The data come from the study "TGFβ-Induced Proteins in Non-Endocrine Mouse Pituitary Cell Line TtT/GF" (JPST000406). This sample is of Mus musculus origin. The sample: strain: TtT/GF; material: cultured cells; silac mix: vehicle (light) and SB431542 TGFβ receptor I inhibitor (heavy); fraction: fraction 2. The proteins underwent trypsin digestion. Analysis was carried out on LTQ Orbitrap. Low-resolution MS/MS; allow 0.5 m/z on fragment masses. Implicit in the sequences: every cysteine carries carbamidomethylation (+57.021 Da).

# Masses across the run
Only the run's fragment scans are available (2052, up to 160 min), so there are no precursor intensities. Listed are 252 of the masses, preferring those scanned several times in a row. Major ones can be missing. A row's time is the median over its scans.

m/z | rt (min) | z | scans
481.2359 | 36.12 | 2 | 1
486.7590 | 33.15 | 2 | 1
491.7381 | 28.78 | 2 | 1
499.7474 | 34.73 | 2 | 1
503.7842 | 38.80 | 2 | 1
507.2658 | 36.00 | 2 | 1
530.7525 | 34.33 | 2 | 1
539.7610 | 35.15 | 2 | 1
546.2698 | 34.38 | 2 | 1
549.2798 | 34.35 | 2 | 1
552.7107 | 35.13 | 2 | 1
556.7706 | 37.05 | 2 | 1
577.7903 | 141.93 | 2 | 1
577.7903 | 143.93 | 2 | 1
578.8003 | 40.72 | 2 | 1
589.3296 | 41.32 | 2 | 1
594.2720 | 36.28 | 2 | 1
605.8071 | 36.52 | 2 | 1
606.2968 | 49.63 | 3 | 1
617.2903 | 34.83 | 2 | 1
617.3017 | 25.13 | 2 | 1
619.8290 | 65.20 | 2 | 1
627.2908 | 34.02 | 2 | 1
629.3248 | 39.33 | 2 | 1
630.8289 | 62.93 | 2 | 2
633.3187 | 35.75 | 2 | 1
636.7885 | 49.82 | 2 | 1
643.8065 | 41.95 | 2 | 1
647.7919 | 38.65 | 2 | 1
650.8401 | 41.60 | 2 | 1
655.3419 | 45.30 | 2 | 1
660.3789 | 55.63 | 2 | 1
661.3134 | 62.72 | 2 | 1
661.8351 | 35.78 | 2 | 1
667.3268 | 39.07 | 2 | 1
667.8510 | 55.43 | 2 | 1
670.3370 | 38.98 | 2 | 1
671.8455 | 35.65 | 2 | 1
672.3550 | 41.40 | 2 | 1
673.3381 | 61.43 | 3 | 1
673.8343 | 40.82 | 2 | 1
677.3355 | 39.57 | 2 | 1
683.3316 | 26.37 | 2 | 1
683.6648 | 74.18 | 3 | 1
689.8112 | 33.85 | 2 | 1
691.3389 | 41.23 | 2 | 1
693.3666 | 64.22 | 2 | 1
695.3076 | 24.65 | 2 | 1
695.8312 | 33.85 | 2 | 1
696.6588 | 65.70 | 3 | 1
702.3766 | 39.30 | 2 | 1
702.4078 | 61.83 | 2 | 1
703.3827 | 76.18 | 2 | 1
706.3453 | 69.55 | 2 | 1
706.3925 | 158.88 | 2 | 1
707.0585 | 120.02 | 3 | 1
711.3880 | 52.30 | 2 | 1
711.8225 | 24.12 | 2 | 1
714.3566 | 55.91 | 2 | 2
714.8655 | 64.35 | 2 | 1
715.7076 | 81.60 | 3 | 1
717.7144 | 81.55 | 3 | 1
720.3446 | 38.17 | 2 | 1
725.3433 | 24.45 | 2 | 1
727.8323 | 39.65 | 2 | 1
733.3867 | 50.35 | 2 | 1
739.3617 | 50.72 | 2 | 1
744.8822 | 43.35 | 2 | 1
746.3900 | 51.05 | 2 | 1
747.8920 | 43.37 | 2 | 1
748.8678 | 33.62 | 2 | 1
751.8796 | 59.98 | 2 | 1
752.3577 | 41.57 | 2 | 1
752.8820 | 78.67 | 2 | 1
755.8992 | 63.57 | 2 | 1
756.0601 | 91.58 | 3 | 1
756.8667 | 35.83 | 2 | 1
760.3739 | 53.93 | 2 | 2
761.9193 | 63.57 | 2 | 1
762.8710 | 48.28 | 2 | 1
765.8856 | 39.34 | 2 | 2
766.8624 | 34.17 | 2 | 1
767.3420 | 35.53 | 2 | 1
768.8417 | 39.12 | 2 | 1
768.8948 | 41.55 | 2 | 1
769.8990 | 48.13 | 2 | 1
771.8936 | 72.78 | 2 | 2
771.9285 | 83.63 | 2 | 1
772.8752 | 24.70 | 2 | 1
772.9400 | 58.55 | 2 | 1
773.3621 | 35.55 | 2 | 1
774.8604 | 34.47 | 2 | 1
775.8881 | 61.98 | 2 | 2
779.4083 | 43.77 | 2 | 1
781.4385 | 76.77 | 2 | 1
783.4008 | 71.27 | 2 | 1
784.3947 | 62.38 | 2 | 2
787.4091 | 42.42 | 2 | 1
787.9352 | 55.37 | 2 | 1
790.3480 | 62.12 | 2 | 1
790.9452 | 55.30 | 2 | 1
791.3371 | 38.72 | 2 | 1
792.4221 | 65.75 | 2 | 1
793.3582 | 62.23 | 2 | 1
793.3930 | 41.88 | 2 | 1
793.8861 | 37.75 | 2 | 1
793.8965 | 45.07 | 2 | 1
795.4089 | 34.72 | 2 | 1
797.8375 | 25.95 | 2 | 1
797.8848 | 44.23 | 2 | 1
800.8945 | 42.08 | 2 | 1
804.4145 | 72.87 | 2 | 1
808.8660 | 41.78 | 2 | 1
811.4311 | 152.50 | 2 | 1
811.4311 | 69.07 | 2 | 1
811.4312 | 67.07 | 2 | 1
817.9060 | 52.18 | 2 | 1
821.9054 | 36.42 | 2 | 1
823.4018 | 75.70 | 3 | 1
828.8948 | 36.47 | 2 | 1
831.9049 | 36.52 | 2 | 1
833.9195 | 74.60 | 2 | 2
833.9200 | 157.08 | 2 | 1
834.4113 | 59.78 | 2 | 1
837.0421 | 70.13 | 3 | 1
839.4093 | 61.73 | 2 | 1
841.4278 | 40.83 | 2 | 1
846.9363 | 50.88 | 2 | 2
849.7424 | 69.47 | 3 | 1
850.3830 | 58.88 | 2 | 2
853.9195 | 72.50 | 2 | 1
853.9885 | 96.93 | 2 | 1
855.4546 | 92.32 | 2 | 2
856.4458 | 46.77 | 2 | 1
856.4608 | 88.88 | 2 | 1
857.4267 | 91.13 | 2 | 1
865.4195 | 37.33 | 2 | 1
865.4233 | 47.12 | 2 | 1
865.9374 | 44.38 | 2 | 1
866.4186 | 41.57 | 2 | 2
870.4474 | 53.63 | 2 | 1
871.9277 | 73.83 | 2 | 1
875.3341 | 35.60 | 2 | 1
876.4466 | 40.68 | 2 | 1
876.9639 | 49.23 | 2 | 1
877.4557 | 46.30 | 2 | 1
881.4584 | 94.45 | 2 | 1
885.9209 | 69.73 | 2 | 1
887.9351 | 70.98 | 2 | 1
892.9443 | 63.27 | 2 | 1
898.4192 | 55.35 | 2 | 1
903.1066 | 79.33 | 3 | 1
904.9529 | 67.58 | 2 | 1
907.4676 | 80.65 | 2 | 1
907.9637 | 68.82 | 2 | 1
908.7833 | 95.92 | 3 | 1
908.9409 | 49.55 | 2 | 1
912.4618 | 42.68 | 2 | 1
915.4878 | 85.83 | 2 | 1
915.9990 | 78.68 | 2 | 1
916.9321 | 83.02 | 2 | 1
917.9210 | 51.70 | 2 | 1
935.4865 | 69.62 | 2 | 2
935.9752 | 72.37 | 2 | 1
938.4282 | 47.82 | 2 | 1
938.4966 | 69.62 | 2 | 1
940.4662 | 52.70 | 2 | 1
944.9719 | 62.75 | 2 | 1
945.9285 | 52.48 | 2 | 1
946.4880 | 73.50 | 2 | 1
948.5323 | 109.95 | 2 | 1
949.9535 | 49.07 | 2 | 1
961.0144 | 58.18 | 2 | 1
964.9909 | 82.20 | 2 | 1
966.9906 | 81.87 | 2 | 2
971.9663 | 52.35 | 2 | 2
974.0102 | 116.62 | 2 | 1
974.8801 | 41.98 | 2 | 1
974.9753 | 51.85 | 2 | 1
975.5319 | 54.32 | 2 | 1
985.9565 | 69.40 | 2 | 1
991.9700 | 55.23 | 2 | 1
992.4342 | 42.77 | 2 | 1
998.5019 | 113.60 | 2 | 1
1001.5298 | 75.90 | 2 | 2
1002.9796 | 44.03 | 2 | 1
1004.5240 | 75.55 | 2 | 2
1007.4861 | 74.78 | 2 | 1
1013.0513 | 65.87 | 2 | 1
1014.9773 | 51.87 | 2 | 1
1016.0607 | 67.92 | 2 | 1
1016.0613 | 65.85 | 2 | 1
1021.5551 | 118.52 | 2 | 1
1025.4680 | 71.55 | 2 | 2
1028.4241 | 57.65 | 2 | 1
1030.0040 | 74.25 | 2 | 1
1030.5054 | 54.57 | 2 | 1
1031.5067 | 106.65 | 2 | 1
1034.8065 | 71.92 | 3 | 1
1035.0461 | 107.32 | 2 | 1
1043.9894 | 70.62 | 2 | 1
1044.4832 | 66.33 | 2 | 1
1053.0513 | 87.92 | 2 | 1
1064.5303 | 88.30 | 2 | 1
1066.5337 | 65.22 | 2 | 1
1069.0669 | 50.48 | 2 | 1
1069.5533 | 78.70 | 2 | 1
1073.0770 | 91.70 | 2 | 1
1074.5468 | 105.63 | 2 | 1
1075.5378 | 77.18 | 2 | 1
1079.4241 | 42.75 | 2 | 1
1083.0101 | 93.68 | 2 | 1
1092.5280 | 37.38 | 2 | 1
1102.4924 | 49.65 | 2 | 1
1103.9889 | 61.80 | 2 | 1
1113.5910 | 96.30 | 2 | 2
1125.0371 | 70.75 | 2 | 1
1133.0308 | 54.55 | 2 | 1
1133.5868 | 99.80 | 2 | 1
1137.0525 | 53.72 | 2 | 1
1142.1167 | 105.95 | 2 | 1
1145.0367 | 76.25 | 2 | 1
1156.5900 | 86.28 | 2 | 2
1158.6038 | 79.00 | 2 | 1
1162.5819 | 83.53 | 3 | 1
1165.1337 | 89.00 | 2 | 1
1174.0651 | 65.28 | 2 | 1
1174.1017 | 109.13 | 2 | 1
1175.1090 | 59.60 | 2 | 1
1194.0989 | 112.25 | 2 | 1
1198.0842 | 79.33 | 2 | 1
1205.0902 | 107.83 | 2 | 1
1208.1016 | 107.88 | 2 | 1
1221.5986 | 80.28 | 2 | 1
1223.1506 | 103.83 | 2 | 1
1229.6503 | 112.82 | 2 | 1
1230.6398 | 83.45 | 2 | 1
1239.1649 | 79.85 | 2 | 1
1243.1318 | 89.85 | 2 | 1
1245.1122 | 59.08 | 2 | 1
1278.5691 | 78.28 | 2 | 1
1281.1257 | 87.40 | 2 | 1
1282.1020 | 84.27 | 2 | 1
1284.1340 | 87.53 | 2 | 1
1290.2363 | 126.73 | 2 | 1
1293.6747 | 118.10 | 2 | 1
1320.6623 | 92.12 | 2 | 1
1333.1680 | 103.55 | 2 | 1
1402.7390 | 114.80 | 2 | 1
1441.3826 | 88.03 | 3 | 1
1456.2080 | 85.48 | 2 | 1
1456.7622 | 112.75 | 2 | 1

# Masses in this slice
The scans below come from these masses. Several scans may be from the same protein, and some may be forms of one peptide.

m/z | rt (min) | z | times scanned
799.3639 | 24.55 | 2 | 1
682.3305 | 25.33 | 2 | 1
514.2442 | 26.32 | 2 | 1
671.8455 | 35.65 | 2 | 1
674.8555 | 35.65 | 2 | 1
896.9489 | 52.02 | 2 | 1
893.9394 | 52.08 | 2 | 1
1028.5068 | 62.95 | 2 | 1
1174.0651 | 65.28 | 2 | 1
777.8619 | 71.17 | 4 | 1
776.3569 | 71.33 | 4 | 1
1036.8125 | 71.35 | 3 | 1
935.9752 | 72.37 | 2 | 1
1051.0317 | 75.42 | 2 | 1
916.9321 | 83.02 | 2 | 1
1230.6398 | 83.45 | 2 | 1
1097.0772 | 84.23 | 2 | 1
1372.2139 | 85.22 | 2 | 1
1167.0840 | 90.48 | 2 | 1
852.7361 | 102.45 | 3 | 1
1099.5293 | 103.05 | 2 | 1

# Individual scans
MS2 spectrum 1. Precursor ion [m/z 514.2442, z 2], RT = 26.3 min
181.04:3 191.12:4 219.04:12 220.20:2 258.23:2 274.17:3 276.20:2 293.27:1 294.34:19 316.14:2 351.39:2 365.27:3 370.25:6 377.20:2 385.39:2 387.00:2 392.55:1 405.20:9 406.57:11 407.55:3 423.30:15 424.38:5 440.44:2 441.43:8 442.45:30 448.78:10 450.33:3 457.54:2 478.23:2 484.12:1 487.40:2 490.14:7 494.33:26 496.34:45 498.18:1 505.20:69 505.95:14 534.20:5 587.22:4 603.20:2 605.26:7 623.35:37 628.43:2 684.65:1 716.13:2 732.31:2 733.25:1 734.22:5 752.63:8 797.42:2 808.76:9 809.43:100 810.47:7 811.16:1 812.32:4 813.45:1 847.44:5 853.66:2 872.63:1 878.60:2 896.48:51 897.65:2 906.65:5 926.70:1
Assignments:
181.04,y1 +R[Label:13C(6)]
294.34,y2 +I
423.30,y3 +E
494.33,y4 +A
623.35,y5 +E
809.43,y7 +GE
896.48,y8 +S
448.78,y8++
219.04,b2 +MS
405.20,b4 +GE
534.20,b5 +E
605.26,b6 +A
734.22,b7 +E
847.44,b8 +I
878.60,y8-H2O
258.23,b3-H2O
587.22,b6-H2O
191.12,a2
505.20,prec-H2O++
424.38,y3 isotope
810.47,y7 isotope
897.65,y8 isotope
Match: MSGEEAEIR[Label:13C(6)]
Est. probability: 99%

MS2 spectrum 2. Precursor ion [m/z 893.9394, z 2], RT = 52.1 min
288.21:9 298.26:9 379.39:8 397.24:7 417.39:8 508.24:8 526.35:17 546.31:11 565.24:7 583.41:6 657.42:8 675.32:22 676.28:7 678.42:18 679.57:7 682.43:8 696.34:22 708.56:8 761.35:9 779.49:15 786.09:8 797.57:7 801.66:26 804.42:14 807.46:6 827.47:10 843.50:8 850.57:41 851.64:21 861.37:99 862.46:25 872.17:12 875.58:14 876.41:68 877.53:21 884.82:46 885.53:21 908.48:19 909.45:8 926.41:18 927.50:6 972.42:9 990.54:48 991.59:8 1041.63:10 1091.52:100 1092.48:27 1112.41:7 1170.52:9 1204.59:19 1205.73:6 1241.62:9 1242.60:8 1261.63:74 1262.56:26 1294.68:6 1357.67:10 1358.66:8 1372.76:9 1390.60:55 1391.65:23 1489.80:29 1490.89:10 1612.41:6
Assignments:
288.21,y2 +LR
417.39,y3 +E
546.31,y4 +E
675.32,y5 +E
804.42,y6 +E
861.37,y7 +G
990.54,y8 +E
1091.52,y9 +T
1204.59,y10 +L
1261.63,y11 +G
1390.60,y12 +E
1489.80,y13 +V
298.26,b3 +TPV
397.24,b4 +V
526.35,b5 +E
583.41,b6 +G
696.34,b7 +L
797.57,b8 +T
926.41,b9 +E
1112.41,b11 +GE
1241.62,b12 +E
657.42,y5-H2O
972.42,y8-H2O
379.39,b4-H2O
508.24,b5-H2O
565.24,b6-H2O
678.42,b7-H2O
779.49,b8-H2O
908.48,b9-H2O
884.82,prec-H2O++
676.28,y5 isotope
679.57,b7-H2O isotope
862.46,y7 isotope
909.45,b9-H2O isotope
927.50,b9 isotope
991.59,y8 isotope
1092.48,y9 isotope
1205.73,y10 isotope
1242.60,b12 isotope
1262.56,y11 isotope
1391.65,y12 isotope
1490.89,y13 isotope
Match: TPVVEGLTEGEEEELR
Est. probability: 99%

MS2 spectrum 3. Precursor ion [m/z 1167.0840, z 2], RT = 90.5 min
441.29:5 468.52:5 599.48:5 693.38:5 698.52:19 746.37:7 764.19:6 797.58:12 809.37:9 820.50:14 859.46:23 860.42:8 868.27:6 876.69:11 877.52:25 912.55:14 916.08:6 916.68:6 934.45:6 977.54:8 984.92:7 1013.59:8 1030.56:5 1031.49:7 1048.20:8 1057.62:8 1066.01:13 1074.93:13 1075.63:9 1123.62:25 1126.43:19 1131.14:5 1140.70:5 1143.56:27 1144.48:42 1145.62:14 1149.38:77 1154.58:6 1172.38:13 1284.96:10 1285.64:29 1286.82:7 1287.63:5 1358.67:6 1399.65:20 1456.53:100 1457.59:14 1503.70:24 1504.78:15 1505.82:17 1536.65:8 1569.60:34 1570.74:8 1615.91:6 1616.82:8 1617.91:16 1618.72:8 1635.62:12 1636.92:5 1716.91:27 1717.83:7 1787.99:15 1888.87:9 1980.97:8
Assignments:
468.52,y4
698.52,y6 +TE
797.58,y7 +V
912.55,y8 +D
1075.63,y9 +Y
1172.38,y10 +P
1285.64,y11 +L
1399.65,y12 +N
1456.53,y13 +G
1569.60,y14 +L
1716.91,y15 +F
1787.99,y16 +A
1888.87,y17 +T
1074.93,y19++ +PY
1123.62,y20++ +P
764.19,b7
877.52,b8 +L
934.45,b9 +G
1536.65,b14
1635.62,b15 +V
1980.97,b18 +TED
1057.62,y9-H2O
1154.58,y10-H2O
1066.01,y19-H2O++
599.48,b6-H2O
746.37,b7-H2O
859.46,b8-H2O
916.68,b9-H2O
1030.56,b10-H2O
1031.49,b10-NH3
1143.56,b11-H2O
1144.48,b11-NH3
1617.91,b15-H2O
860.42,b8-H2O isotope
1145.62,b11-NH3 isotope
1286.82,y11 isotope
1457.59,y13 isotope
1570.74,y14 isotope
1717.83,y15 isotope
Match: SPPYTAFLGNLPYDVTEDSIK[Label:13C(6)]
Est. probability: 99%

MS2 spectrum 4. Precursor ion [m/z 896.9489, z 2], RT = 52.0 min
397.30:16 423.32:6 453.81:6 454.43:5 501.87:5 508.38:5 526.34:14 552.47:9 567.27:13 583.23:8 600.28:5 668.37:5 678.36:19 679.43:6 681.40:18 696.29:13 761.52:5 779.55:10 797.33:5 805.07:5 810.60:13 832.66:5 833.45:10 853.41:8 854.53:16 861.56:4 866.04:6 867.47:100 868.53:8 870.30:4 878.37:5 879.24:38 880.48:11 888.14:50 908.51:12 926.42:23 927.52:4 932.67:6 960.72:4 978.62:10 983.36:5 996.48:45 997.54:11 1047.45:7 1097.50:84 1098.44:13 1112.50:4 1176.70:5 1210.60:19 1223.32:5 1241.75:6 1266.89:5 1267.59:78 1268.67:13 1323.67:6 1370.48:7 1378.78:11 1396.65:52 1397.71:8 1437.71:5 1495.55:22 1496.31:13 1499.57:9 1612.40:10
Against scan 2, the neutral mass is about 6.02 Da heavier. Shared peaks include that scan's b4, b5, b6, b7, b8, b9, b11 and b12. Shifted by that mass: scan 2's y3 to 423.32, y4 to 552.47, y5 to 681.40, y6 to 810.60, y7 to 867.47.
Assignments:
423.32,y3 +ELR[Label:13C(6)]
552.47,y4 +E
681.40,y5 +E
810.60,y6 +E
867.47,y7 +G
996.48,y8 +E
1097.50,y9 +T
1210.60,y10 +L
1267.59,y11 +G
1396.65,y12 +E
397.30,b4
526.34,b5 +E
583.23,b6 +G
696.29,b7 +L
797.33,b8 +T
926.42,b9 +E
1112.50,b11 +GE
1241.75,b12 +E
1499.57,b14 +EE
508.38,b5-H2O
678.36,b7-H2O
779.55,b8-H2O
908.51,b9-H2O
668.37,a7
888.14,prec-H2O++
679.43,b7-H2O isotope
868.53,y7 isotope
927.52,b9 isotope
997.54,y8 isotope
1098.44,y9 isotope
1268.67,y11 isotope
1397.71,y12 isotope
Match: TPVVEGLTEGEEEELR[Label:13C(6)]
Est. probability: 99%

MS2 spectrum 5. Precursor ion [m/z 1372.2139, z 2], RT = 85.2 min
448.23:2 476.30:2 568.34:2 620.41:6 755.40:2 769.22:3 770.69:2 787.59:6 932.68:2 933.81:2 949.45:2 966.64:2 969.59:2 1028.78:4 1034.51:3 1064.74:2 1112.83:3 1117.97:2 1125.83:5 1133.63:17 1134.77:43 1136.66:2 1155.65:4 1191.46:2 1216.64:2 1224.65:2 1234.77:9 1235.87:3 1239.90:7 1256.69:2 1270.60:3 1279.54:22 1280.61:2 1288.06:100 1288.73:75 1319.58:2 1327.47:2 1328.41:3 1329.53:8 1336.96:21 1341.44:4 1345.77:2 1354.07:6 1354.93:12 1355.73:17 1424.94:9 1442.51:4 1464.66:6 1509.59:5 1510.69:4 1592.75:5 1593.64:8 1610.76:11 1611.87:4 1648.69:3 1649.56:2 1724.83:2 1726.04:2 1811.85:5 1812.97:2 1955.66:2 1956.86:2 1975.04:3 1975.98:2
Assignments:
620.41,y5
1133.63,y10
1234.77,y11 +T
1464.66,y13 +TE
1811.85,y16 +SME
1975.04,y17 +Y
1134.77,y20++ +PPV
1288.06,y23++ +PPL
1336.96,y24++ +P
476.30,b5
769.22,b8 +PPV
932.68,b9 +Y
1279.54,b12 +SME
1509.59,b14 +TE
1610.76,b15 +T
1345.77,y12-H2O
1592.75,b15-H2O
448.23,a5
933.81,b9 isotope
1235.87,y11 isotope
1280.61,b12 isotope
1510.69,b14 isotope
1611.87,b15 isotope
1812.97,y16 isotope
1975.98,y17 isotope
Match: APPPLPPVYSMETETPTAEDIQLLK[Label:13C(6)]
Est. probability: 99%

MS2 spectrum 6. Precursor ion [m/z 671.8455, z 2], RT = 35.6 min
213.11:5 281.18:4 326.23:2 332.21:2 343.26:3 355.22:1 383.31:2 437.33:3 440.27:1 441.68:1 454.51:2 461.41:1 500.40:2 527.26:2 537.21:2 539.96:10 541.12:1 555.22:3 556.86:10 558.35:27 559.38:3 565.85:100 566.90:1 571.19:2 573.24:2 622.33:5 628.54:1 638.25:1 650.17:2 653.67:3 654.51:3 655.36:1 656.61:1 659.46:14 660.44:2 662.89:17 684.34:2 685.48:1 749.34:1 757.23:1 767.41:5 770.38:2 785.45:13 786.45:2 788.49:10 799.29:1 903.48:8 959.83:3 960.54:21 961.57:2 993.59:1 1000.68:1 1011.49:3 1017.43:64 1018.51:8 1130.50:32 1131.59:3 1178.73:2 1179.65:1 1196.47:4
Assignments:
332.21,y3 +GQK
558.35,y5 +PE
659.46,y6 +T
788.49,y7 +E
903.48,y8 +D
960.54,y9 +G
1017.43,y10 +G
1130.50,y11 +I
565.85,y11++
622.33,y12++ +L
213.11,b2 +VL
326.23,b3 +I
555.22,b6 +GGD
785.45,b8 +ET
1011.49,b10 +PE
1196.47,b12 +GQ
556.86,y11-H2O++
537.21,b6-H2O
767.41,b8-H2O
662.89,prec-H2O++
559.38,y5 isotope
660.44,y6 isotope
786.45,b8 isotope
961.57,y9 isotope
1018.51,y10 isotope
1131.59,y11 isotope
Match: VLIGGDETPEGQK
Est. probability: 99%

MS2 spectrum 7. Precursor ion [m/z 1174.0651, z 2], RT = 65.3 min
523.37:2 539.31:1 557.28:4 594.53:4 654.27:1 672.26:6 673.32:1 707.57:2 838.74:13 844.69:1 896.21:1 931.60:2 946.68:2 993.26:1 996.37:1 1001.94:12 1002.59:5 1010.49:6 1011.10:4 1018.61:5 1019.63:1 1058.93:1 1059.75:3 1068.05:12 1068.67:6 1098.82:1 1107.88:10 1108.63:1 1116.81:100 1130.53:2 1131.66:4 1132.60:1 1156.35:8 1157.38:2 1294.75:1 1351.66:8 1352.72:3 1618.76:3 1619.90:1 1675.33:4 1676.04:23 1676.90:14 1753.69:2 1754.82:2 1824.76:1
Assignments:
523.37,y4
594.53,y5 +A
931.60,y8 +SHI
1018.61,y9 +S
1131.66,y10 +L
1351.66,y12 +GY
1618.76,y15 +PGL
1676.04,y16 +G
838.74,y16++
1068.05,y20++
1116.81,y21++ +P
557.28,b5
672.26,b6 +D
1753.69,b17
1107.88,y21-H2O++
1001.94,y19-H2O++ or y19-NH3++
673.32,b6 isotope
1019.63,y9 isotope
1132.60,y10 isotope
1352.72,y12 isotope
1619.90,y15 isotope
1676.90,y16 isotope
1754.82,b17 isotope
Match: DPDQTDGPGLGYLSSHIANVER[Label:13C(6)]
Est. probability: 99%

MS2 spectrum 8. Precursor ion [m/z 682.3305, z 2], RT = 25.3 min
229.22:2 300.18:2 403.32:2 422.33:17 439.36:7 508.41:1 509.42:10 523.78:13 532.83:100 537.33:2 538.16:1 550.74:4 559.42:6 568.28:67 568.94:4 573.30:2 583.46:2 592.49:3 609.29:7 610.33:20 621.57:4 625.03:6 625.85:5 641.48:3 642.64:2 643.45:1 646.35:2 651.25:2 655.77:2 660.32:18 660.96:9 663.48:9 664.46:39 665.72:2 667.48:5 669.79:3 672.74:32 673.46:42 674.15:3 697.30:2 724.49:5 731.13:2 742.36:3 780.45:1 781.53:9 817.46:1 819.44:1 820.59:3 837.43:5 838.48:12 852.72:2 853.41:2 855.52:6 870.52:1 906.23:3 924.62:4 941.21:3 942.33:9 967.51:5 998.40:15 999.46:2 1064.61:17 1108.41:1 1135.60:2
Assignments:
422.33,y4
509.42,y5 +S
610.33,y6 +T
667.48,y7 +G
724.49,y8 +G
781.53,y9 +G
838.48,y10 +G
967.51,y11 +E
1064.61,y12 +P
532.83,y12++
1135.60,y13 +A
568.28,y13++
583.46,b6
855.52,b10
592.49,y6-H2O
820.59,y10-H2O
523.78,y12-H2O++
559.42,y13-H2O++
837.43,b10-H2O
924.62,b11-H2O
673.46,prec-H2O++
Match: LDAPEGGGGTSPSGR[Label:13C(6)]
Est. probability: 99%

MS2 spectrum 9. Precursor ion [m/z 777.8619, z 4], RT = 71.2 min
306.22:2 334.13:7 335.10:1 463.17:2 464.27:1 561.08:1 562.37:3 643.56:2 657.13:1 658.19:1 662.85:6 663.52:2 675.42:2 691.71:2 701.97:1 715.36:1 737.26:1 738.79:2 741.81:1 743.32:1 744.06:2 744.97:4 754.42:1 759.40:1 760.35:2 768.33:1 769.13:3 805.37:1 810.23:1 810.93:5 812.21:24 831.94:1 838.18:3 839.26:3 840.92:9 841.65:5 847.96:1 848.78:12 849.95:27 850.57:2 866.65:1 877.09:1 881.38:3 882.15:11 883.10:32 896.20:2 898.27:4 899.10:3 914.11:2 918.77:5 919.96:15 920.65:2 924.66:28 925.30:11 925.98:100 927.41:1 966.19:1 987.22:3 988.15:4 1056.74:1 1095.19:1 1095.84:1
Assignments:
840.92,y15++
898.27,y16++ +D
744.97,y20+++
812.21,y22+++ +SD
849.95,y23+++ +I
883.10,y24+++ +V
925.98,y25+++ +E
334.13,b2 +FW
463.17,b3 +E
562.37,b4 +V
675.42,b5 +I
919.96,y25-H2O+++
306.22,a2
Match: FWEVISDEHGIDPTGSYHGDSDLQLER[Label:13C(6)]
Est. probability: 90%

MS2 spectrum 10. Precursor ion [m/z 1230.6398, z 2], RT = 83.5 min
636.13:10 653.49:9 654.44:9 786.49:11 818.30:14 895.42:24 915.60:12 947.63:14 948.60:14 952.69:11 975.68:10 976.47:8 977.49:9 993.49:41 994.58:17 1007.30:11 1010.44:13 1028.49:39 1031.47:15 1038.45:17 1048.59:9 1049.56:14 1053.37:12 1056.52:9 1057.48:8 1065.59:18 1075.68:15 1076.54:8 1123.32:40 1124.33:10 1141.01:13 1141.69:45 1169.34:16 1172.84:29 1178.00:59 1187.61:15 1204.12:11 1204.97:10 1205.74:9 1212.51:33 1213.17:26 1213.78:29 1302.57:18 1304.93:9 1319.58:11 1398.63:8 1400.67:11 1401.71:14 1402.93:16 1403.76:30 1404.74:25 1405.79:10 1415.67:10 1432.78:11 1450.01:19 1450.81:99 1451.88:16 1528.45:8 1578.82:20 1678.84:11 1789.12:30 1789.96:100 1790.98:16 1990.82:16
Assignments:
786.49,y8
1028.49,y10 +LE
1141.69,y11 +I
1450.81,y14 +PLV
1578.82,y15 +Q
1789.96,y17 +PN
895.42,y17++
952.69,y18++ +N
1010.44,b9
1319.58,b12 +PLV
1432.78,b13 +I
993.49,b9-NH3
1415.67,b13-NH3
994.58,b9-NH3 isotope
1451.88,y14 isotope
1790.98,y17 isotope
Match: QLIDSNPNQPLVILEMESGASAK[Label:13C(6)]
Est. probability: 90%

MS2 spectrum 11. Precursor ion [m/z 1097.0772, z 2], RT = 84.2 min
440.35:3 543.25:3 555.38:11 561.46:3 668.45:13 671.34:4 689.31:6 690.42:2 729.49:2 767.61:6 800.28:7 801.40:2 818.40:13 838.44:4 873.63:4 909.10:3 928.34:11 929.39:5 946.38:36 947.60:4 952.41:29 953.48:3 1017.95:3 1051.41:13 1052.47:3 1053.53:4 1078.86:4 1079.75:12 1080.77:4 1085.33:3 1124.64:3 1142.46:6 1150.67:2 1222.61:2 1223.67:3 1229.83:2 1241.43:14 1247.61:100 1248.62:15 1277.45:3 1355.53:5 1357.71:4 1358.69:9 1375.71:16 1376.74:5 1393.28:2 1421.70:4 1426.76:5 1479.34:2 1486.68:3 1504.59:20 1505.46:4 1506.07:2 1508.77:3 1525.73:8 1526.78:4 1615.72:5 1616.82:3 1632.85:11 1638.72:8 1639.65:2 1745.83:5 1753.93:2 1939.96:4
Assignments:
440.35,y4
555.38,y5 +D
668.45,y6 +I
838.44,y8 +AV
952.41,y9 +N
1051.41,y10 +V
1150.67,y11 +V
1247.61,y12 +P
1375.71,y13 +Q
1504.59,y14 +E
1632.85,y15 +Q
1745.83,y16 +L
873.63,y16++
909.10,y17++ +A
1017.95,y19++ +AF
689.31,b7
818.40,b8 +E
946.38,b9 +Q
1142.46,b11 +PV
1241.43,b12 +V
1355.53,b13 +N
1426.76,b14 +A
1525.73,b15 +V
1638.72,b16 +I
1753.93,b17 +D
1939.96,b19 +DA
1357.71,y13-H2O
1358.69,y13-NH3
1486.68,y14-H2O
1615.72,y15-NH3
543.25,b6-H2O
671.34,b7-H2O
800.28,b8-H2O
928.34,b9-H2O
1124.64,b11-H2O
1223.67,b12-H2O
1508.77,b15-NH3
690.42,b7 isotope
953.48,y9 isotope
1052.47,y10 isotope
1248.62,y12 isotope
1376.74,y13 isotope
1505.46,y14 isotope
1526.78,b15 isotope
1616.82,y15-NH3 isotope
1639.65,b16 isotope
Match: ASAFALQEQPVVNAVIDDATK[Label:13C(6)]
Est. probability: 99%

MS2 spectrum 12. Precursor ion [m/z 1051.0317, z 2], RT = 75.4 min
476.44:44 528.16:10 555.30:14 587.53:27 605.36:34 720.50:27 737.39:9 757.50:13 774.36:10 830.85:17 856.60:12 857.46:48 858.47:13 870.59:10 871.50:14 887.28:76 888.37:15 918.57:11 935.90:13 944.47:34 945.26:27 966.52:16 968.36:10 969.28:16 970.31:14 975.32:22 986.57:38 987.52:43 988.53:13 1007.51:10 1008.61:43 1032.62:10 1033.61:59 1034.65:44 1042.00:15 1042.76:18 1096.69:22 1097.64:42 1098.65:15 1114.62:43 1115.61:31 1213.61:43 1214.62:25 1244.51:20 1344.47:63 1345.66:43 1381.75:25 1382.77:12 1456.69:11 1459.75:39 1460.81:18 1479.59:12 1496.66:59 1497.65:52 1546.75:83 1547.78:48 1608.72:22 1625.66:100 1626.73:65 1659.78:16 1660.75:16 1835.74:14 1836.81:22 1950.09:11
Assignments:
476.44,y4
605.36,y5 +E
1007.51,y9
1459.75,y13
1546.75,y14 +S
774.36,y14++
1659.78,y15 +L
986.57,y18++ +LQA
555.30,b5
1496.66,b14
1625.66,b15 +E
1608.72,b15-NH3
1042.00,prec-H2O++
1460.81,y13 isotope
1497.65,b14 isotope
1547.78,y14 isotope
1626.73,b15 isotope
1660.75,y15 isotope
Match: ELQALSRQPAEMAAELGMR
Est. probability: 60%

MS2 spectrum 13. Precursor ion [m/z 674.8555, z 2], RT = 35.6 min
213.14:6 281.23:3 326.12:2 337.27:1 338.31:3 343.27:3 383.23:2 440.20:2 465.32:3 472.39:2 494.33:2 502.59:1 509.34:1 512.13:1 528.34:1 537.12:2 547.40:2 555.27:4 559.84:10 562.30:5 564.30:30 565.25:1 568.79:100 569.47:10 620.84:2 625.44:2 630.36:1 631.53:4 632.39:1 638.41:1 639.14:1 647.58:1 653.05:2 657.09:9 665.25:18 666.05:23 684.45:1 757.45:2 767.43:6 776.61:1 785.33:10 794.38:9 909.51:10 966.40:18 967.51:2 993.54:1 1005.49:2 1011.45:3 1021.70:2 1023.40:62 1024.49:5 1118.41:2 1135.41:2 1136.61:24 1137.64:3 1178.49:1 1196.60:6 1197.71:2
Against scan 6, this peptide measures about 6.02 Da heavier. The peaks in common include scan 6's b2, b6, b8, b10 and b12. Shifted by that mass: that scan's y3 to 338.31, y5 to 564.30, y6 to 665.25, y7 to 794.38, y8 to 909.51.
Assignments:
281.23,y2 +QK[Label:13C(6)]
338.31,y3 +G
564.30,y5 +PE
665.25,y6 +T
794.38,y7 +E
909.51,y8 +D
966.40,y9 +G
1023.40,y10 +G
1136.61,y11 +I
568.79,y11++
625.44,y12++ +L
213.14,b2 +VL
383.23,b4 +IG
440.20,b5 +G
555.27,b6 +D
785.33,b8 +ET
1011.45,b10 +PE
1196.60,b12 +GQ
1005.49,y10-H2O
559.84,y11-H2O++
767.43,b8-H2O
666.05,prec-H2O++
565.25,y5 isotope
967.51,y9 isotope
1024.49,y10 isotope
1137.64,y11 isotope
1197.71,b12 isotope
Match: VLIGGDETPEGQK[Label:13C(6)]
Est. probability: 99%

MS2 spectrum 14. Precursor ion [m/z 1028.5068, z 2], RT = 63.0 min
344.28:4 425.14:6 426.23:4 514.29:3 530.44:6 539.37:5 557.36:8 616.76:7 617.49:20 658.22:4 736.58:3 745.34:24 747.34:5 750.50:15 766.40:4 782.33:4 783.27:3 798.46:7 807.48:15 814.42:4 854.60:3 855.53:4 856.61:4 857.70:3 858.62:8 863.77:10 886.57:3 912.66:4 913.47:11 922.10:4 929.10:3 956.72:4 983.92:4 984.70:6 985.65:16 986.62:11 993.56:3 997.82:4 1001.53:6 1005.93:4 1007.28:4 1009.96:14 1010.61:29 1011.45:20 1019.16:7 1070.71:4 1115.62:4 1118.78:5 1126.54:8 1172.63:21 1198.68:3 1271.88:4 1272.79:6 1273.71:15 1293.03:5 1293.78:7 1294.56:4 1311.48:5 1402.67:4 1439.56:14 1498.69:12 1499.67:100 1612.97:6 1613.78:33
Assignments:
344.28,y2 +YR[Label:13C(6)]
530.44,y3 +W
617.49,y4 +S
745.34,y5 +Q
858.62,y6 +I
1115.62,y8 +EQ
1172.63,y9 +G
1273.71,y10 +T
1402.67,y11 +E
1499.67,y12 +P
750.50,y12++
1613.78,y13 +N
807.48,y13++
557.36,b5
1070.71,b10
1198.68,b11 +Q
1439.56,b13 +IQ
425.14,b4-H2O
539.37,b5-H2O
766.40,b7-NH3
1293.78,b12-H2O
1498.69,a14
913.47,y15++ or a9
Match: ETVINPETGEQIQSWYR[Label:13C(6)]
Est. probability: 99%

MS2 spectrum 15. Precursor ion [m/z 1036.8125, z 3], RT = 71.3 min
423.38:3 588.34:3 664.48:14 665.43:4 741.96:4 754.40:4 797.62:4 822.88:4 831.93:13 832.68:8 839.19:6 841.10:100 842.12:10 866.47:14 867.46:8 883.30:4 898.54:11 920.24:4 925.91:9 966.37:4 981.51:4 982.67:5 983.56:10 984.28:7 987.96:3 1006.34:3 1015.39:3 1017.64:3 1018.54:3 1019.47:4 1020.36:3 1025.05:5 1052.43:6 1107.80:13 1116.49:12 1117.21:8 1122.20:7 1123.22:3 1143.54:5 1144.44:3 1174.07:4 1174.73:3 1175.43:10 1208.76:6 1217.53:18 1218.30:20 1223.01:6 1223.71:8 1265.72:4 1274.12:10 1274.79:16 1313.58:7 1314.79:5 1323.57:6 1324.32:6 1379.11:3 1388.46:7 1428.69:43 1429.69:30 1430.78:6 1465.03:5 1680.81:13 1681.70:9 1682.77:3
Same neutral mass as scan 9, in a different charge state and at about the same time. Recurring here: that scan's y15++, y16++ and y25+++.
Assignments:
423.38,y3 +LER[Label:13C(6)]
664.48,y5 +LQ
866.47,y7 +SD
981.51,y8 +D
1175.43,y10 +HG
588.34,y10++
741.96,y13++ +GSY
1680.81,y15 +PT
841.10,y15++
898.54,y16++ +D
983.56,y18++ +GI
1116.49,y20++ +EH
1174.07,y21++ +D
1217.53,y22++ +S
1274.12,y23++ +I
1323.57,y24++ +V
925.91,y25+++ +E
1006.34,b8
1143.54,b9 +H
1313.58,b11 +GI
1428.69,b12 +D
1122.20,b20++
1223.01,b22++ +SD
831.93,y15-H2O++
1107.80,y20-H2O++
1379.11,y25-H2O++
754.40,b13-H2O++
665.43,y5 isotope
867.46,y7 isotope
1144.44,b9 isotope
1429.69,b12 isotope
1681.70,y15 isotope
Match: FWEVISDEHGIDPTGSYHGDSDLQLER[Label:13C(6)]
Est. probability: 99%

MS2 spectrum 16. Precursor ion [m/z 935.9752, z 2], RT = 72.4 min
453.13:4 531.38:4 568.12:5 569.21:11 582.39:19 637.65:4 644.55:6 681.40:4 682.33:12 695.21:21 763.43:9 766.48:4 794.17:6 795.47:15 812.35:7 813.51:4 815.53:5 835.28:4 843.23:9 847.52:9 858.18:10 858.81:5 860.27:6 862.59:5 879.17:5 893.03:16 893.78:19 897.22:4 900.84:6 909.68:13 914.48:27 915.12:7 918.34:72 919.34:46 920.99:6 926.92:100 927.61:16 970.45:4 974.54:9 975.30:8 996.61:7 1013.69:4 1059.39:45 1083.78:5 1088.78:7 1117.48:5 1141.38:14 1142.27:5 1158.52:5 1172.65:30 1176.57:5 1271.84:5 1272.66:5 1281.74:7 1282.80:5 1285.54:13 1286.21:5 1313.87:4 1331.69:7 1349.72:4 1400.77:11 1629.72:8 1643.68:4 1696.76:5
Assignments:
582.39,y5
695.21,y6 +I
858.18,y7 +Y
1059.39,y9 +NS
1172.65,y10 +L
1285.54,y11 +L
1629.72,y14 +TQD
815.53,y14++
812.35,b7
1176.57,b10 +NSY
568.12,b5-H2O
569.21,b5-NH3
681.40,b6-H2O
682.33,b6-NH3
795.47,b7-NH3
1158.52,b10-H2O
1272.66,b11-NH3
1643.68,b14-H2O
1400.77,y12 or b12-H2O
926.92,prec-H2O++
813.51,b7 isotope
Match: QLTQDLLNSYIENEGK[Label:13C(6)]
Est. probability: 99%

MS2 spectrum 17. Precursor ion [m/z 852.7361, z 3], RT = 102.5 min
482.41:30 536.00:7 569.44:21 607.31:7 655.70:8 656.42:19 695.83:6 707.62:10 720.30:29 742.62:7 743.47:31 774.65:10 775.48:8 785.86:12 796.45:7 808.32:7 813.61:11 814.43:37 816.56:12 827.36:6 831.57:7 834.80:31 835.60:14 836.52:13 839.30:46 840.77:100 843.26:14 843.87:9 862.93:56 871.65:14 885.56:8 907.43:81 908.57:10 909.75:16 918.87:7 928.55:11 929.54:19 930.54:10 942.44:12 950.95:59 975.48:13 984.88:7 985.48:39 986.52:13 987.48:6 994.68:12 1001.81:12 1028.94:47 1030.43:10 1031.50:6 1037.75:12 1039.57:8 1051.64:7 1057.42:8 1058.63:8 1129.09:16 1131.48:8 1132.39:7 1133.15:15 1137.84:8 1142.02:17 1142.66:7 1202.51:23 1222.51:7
Assignments:
536.00,y11++
742.62,y16++
785.86,y17++ +S
1202.51,b11
Match: M[Oxidation]RPSSNTPVSEAAAASDSKGTSSSSK
Est. probability: 45%
Other contenders: MRPSSNTP[Oxidation]VSEAAAASDSKGTSSSSK (confidence 15%)
The doubt is over which residue is modified.

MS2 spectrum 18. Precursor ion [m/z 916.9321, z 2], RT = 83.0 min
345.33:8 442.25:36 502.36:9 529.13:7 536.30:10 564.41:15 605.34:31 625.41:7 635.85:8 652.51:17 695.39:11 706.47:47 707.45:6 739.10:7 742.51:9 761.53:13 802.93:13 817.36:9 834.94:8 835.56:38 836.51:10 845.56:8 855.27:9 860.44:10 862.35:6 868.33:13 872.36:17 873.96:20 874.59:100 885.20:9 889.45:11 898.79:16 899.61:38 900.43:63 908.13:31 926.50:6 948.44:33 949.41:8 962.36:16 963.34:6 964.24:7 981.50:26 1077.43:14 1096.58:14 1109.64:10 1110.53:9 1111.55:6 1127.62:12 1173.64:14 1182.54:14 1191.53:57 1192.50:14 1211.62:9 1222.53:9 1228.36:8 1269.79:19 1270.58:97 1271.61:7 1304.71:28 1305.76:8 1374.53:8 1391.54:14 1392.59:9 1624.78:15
Assignments:
442.25,y3 +CTR[Label:13C(6)]
605.34,y4 +Y
706.47,y5 +T
835.56,y6 +E
948.44,y7 +L
1077.43,y8 +E
1191.53,y9 +N
1304.71,y10 +L
802.93,y12++ +NW
860.44,y13++ +D
529.13,b4
1127.62,b9
1391.54,b11 +TY
817.36,y6-H2O
1173.64,y9-H2O
625.41,b5-NH3
868.33,b7-NH3
981.50,b8-NH3
1109.64,b9-H2O
1211.62,b10-NH3
1374.53,b11-NH3
1624.78,a13
908.13,prec-H2O++
707.45,y5 isotope
836.51,y6 isotope
949.41,y7 isotope
1192.50,y9 isotope
1305.76,y10 isotope
1392.59,b11 isotope
Match: LDNWLNELETYCTR[Label:13C(6)]
Est. probability: 99%

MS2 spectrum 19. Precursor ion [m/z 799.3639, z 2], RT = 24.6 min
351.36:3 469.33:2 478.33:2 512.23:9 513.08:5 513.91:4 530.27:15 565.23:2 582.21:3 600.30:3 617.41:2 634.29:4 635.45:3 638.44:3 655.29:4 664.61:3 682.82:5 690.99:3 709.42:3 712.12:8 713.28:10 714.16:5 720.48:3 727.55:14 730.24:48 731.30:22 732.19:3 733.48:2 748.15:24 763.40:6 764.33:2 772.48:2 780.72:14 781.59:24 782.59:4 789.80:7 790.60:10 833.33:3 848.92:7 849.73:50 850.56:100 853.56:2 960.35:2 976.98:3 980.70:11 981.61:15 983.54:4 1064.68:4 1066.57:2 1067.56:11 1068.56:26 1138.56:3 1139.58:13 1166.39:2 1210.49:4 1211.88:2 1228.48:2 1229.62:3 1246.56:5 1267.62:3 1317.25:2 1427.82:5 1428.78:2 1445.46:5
Assignments:
638.44,y6
850.56,y8 +PD
981.61,y9 +M
1068.56,y10 +S
1139.58,y11 +A
1267.62,y12 +Q
530.27,b5
617.41,b6 +S
748.15,b7 +M
960.35,b9 +PD
1246.56,b12 +NTA
1445.46,b14 +AQ
512.23,b5-H2O
600.30,b6-NH3
730.24,b7-H2O
1228.48,b12-H2O
1229.62,b12-NH3
790.60,prec-H2O++
Match: NTDQASMPDNTAAQK[Label:13C(6)]
Est. probability: 99%

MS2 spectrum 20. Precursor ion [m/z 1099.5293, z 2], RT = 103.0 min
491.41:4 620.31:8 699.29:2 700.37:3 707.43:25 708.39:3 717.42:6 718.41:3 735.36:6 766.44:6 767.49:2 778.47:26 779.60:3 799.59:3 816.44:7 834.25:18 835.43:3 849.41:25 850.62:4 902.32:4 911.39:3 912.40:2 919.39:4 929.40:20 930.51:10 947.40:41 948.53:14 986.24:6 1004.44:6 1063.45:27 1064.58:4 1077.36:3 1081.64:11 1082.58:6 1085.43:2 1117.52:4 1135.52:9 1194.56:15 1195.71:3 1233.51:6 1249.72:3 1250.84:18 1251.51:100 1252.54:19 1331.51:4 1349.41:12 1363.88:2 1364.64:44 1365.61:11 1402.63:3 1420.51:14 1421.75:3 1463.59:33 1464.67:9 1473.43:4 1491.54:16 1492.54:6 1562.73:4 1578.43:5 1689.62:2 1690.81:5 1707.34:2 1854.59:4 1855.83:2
Assignments:
491.41,y3 +FYR[Label:13C(6)]
620.31,y4 +E
707.43,y5 +S
778.47,y6 +A
849.41,y7 +A
1063.45,y9 +DV
1194.56,y10 +M
1251.51,y11 +G
1364.64,y12 +I
1463.59,y13 +V
1562.73,y14 +V
735.36,b7
834.25,b8 +V
947.40,b9 +I
1004.44,b10 +G
1135.52,b11 +M
1349.41,b13 +DV
1420.51,b14 +A
1491.54,b15 +A
717.42,b7-H2O
816.44,b8-H2O
929.40,b9-H2O
1117.52,b11-H2O
1331.51,b13-H2O
1402.63,b14-H2O
1689.62,b17-H2O
919.39,a9
708.39,y5 isotope
779.60,y6 isotope
835.43,b8 isotope
1064.58,y9 isotope
1195.71,y10 isotope
1252.54,y11 isotope
1365.61,y12 isotope
1464.67,y13 isotope
1492.54,b15 isotope
Match: AGYTDQVVIGMDVAASEFYR[Label:13C(6)]
Est. probability: 99%

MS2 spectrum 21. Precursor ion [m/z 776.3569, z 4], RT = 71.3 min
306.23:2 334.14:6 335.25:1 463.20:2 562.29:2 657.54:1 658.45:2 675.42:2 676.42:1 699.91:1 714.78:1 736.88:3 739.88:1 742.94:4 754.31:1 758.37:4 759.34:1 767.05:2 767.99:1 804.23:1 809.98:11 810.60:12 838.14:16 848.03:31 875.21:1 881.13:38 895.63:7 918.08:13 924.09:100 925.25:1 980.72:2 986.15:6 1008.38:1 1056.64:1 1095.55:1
Assignments:
838.14,y15++
895.63,y16++ +D
980.72,y18++ +GI
742.94,y20+++ +EH
809.98,y22+++ +SD
848.03,y23+++ +I
881.13,y24+++ +V
924.09,y25+++ +E
986.15,y26+++ +W
334.14,b2 +FW
463.20,b3 +E
918.08,y25-H2O+++
306.23,a2
Match: FWEVISDEHGIDPTGTYHGDSDLQLDR
Est. probability: 50%
Other contenders: FWEVISDEHGIDPTGSYHGDSDLQLER (confidence 35%)
Another sequence also explains some of the peaks.

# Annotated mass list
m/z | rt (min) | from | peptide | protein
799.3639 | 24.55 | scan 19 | NTDQASMPDNTAAQK[Label:13C(6)] | Myh9 (or a close relative)
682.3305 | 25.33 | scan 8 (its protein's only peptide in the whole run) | LDAPEGGGGTSPSGR[Label:13C(6)] | Pcdh7 (rests on one peptide)
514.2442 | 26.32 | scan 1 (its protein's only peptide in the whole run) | MSGEEAEIR[Label:13C(6)] | Dhx9 (rests on one peptide)
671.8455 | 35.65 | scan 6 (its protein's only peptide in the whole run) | VLIGGDETPEGQK | Ugdh (rests on one peptide)
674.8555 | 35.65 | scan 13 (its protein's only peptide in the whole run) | VLIGGDETPEGQK[Label:13C(6)] | Ugdh (rests on one peptide)
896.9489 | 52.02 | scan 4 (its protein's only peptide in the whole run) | TPVVEGLTEGEEEELR[Label:13C(6)] | Tpd52l2 (rests on one peptide)
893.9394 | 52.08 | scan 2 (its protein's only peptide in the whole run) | TPVVEGLTEGEEEELR | Tpd52l2 (rests on one peptide)
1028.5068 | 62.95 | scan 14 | ETVINPETGEQIQSWYR[Label:13C(6)] | Dpp3
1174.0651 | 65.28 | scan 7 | DPDQTDGPGLGYLSSHIANVER[Label:13C(6)] | Gsn
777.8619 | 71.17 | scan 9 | FWEVISDEHGIDPTGSYHGDSDLQLER[Label:13C(6)] | Tubb2a (or a close relative)
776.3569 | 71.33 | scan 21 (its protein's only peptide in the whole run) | FWEVISDEHGIDPTGTYHGDSDLQLDR (uncertain) | Tubb5, if the peptide is right (rests on one peptide)
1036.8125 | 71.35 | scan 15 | FWEVISDEHGIDPTGSYHGDSDLQLER[Label:13C(6)] | Tubb2a (or a close relative)
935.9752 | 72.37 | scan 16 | QLTQDLLNSYIENEGK[Label:13C(6)] | Hspa4l
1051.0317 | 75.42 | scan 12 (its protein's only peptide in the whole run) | ELQALSRQPAEMAAELGMR (uncertain) | Plekhj1, if the peptide is right (rests on one peptide)
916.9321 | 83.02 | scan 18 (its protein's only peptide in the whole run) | LDNWLNELETYCTR[Label:13C(6)] | Rab18 (rests on one peptide)
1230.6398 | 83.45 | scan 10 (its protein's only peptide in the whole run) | QLIDSNPNQPLVILEMESGASAK[Label:13C(6)] | Aars1 (rests on one peptide)
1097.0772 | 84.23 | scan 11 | ASAFALQEQPVVNAVIDDATK[Label:13C(6)] | Dlst
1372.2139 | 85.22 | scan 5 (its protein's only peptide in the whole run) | APPPLPPVYSMETETPTAEDIQLLK[Label:13C(6)] | Ppp2r5d (rests on one peptide)
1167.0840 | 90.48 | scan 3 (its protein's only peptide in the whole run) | SPPYTAFLGNLPYDVTEDSIK[Label:13C(6)] | Eif4b (rests on one peptide)
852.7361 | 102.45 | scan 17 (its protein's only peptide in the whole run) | M[Oxidation]RPSSNTPVSEAAAASDSKGTSSSSK (only a guess) | Znf609, if the peptide is right (rests on one peptide)
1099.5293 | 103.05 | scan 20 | AGYTDQVVIGMDVAASEFYR[Label:13C(6)] | Eno1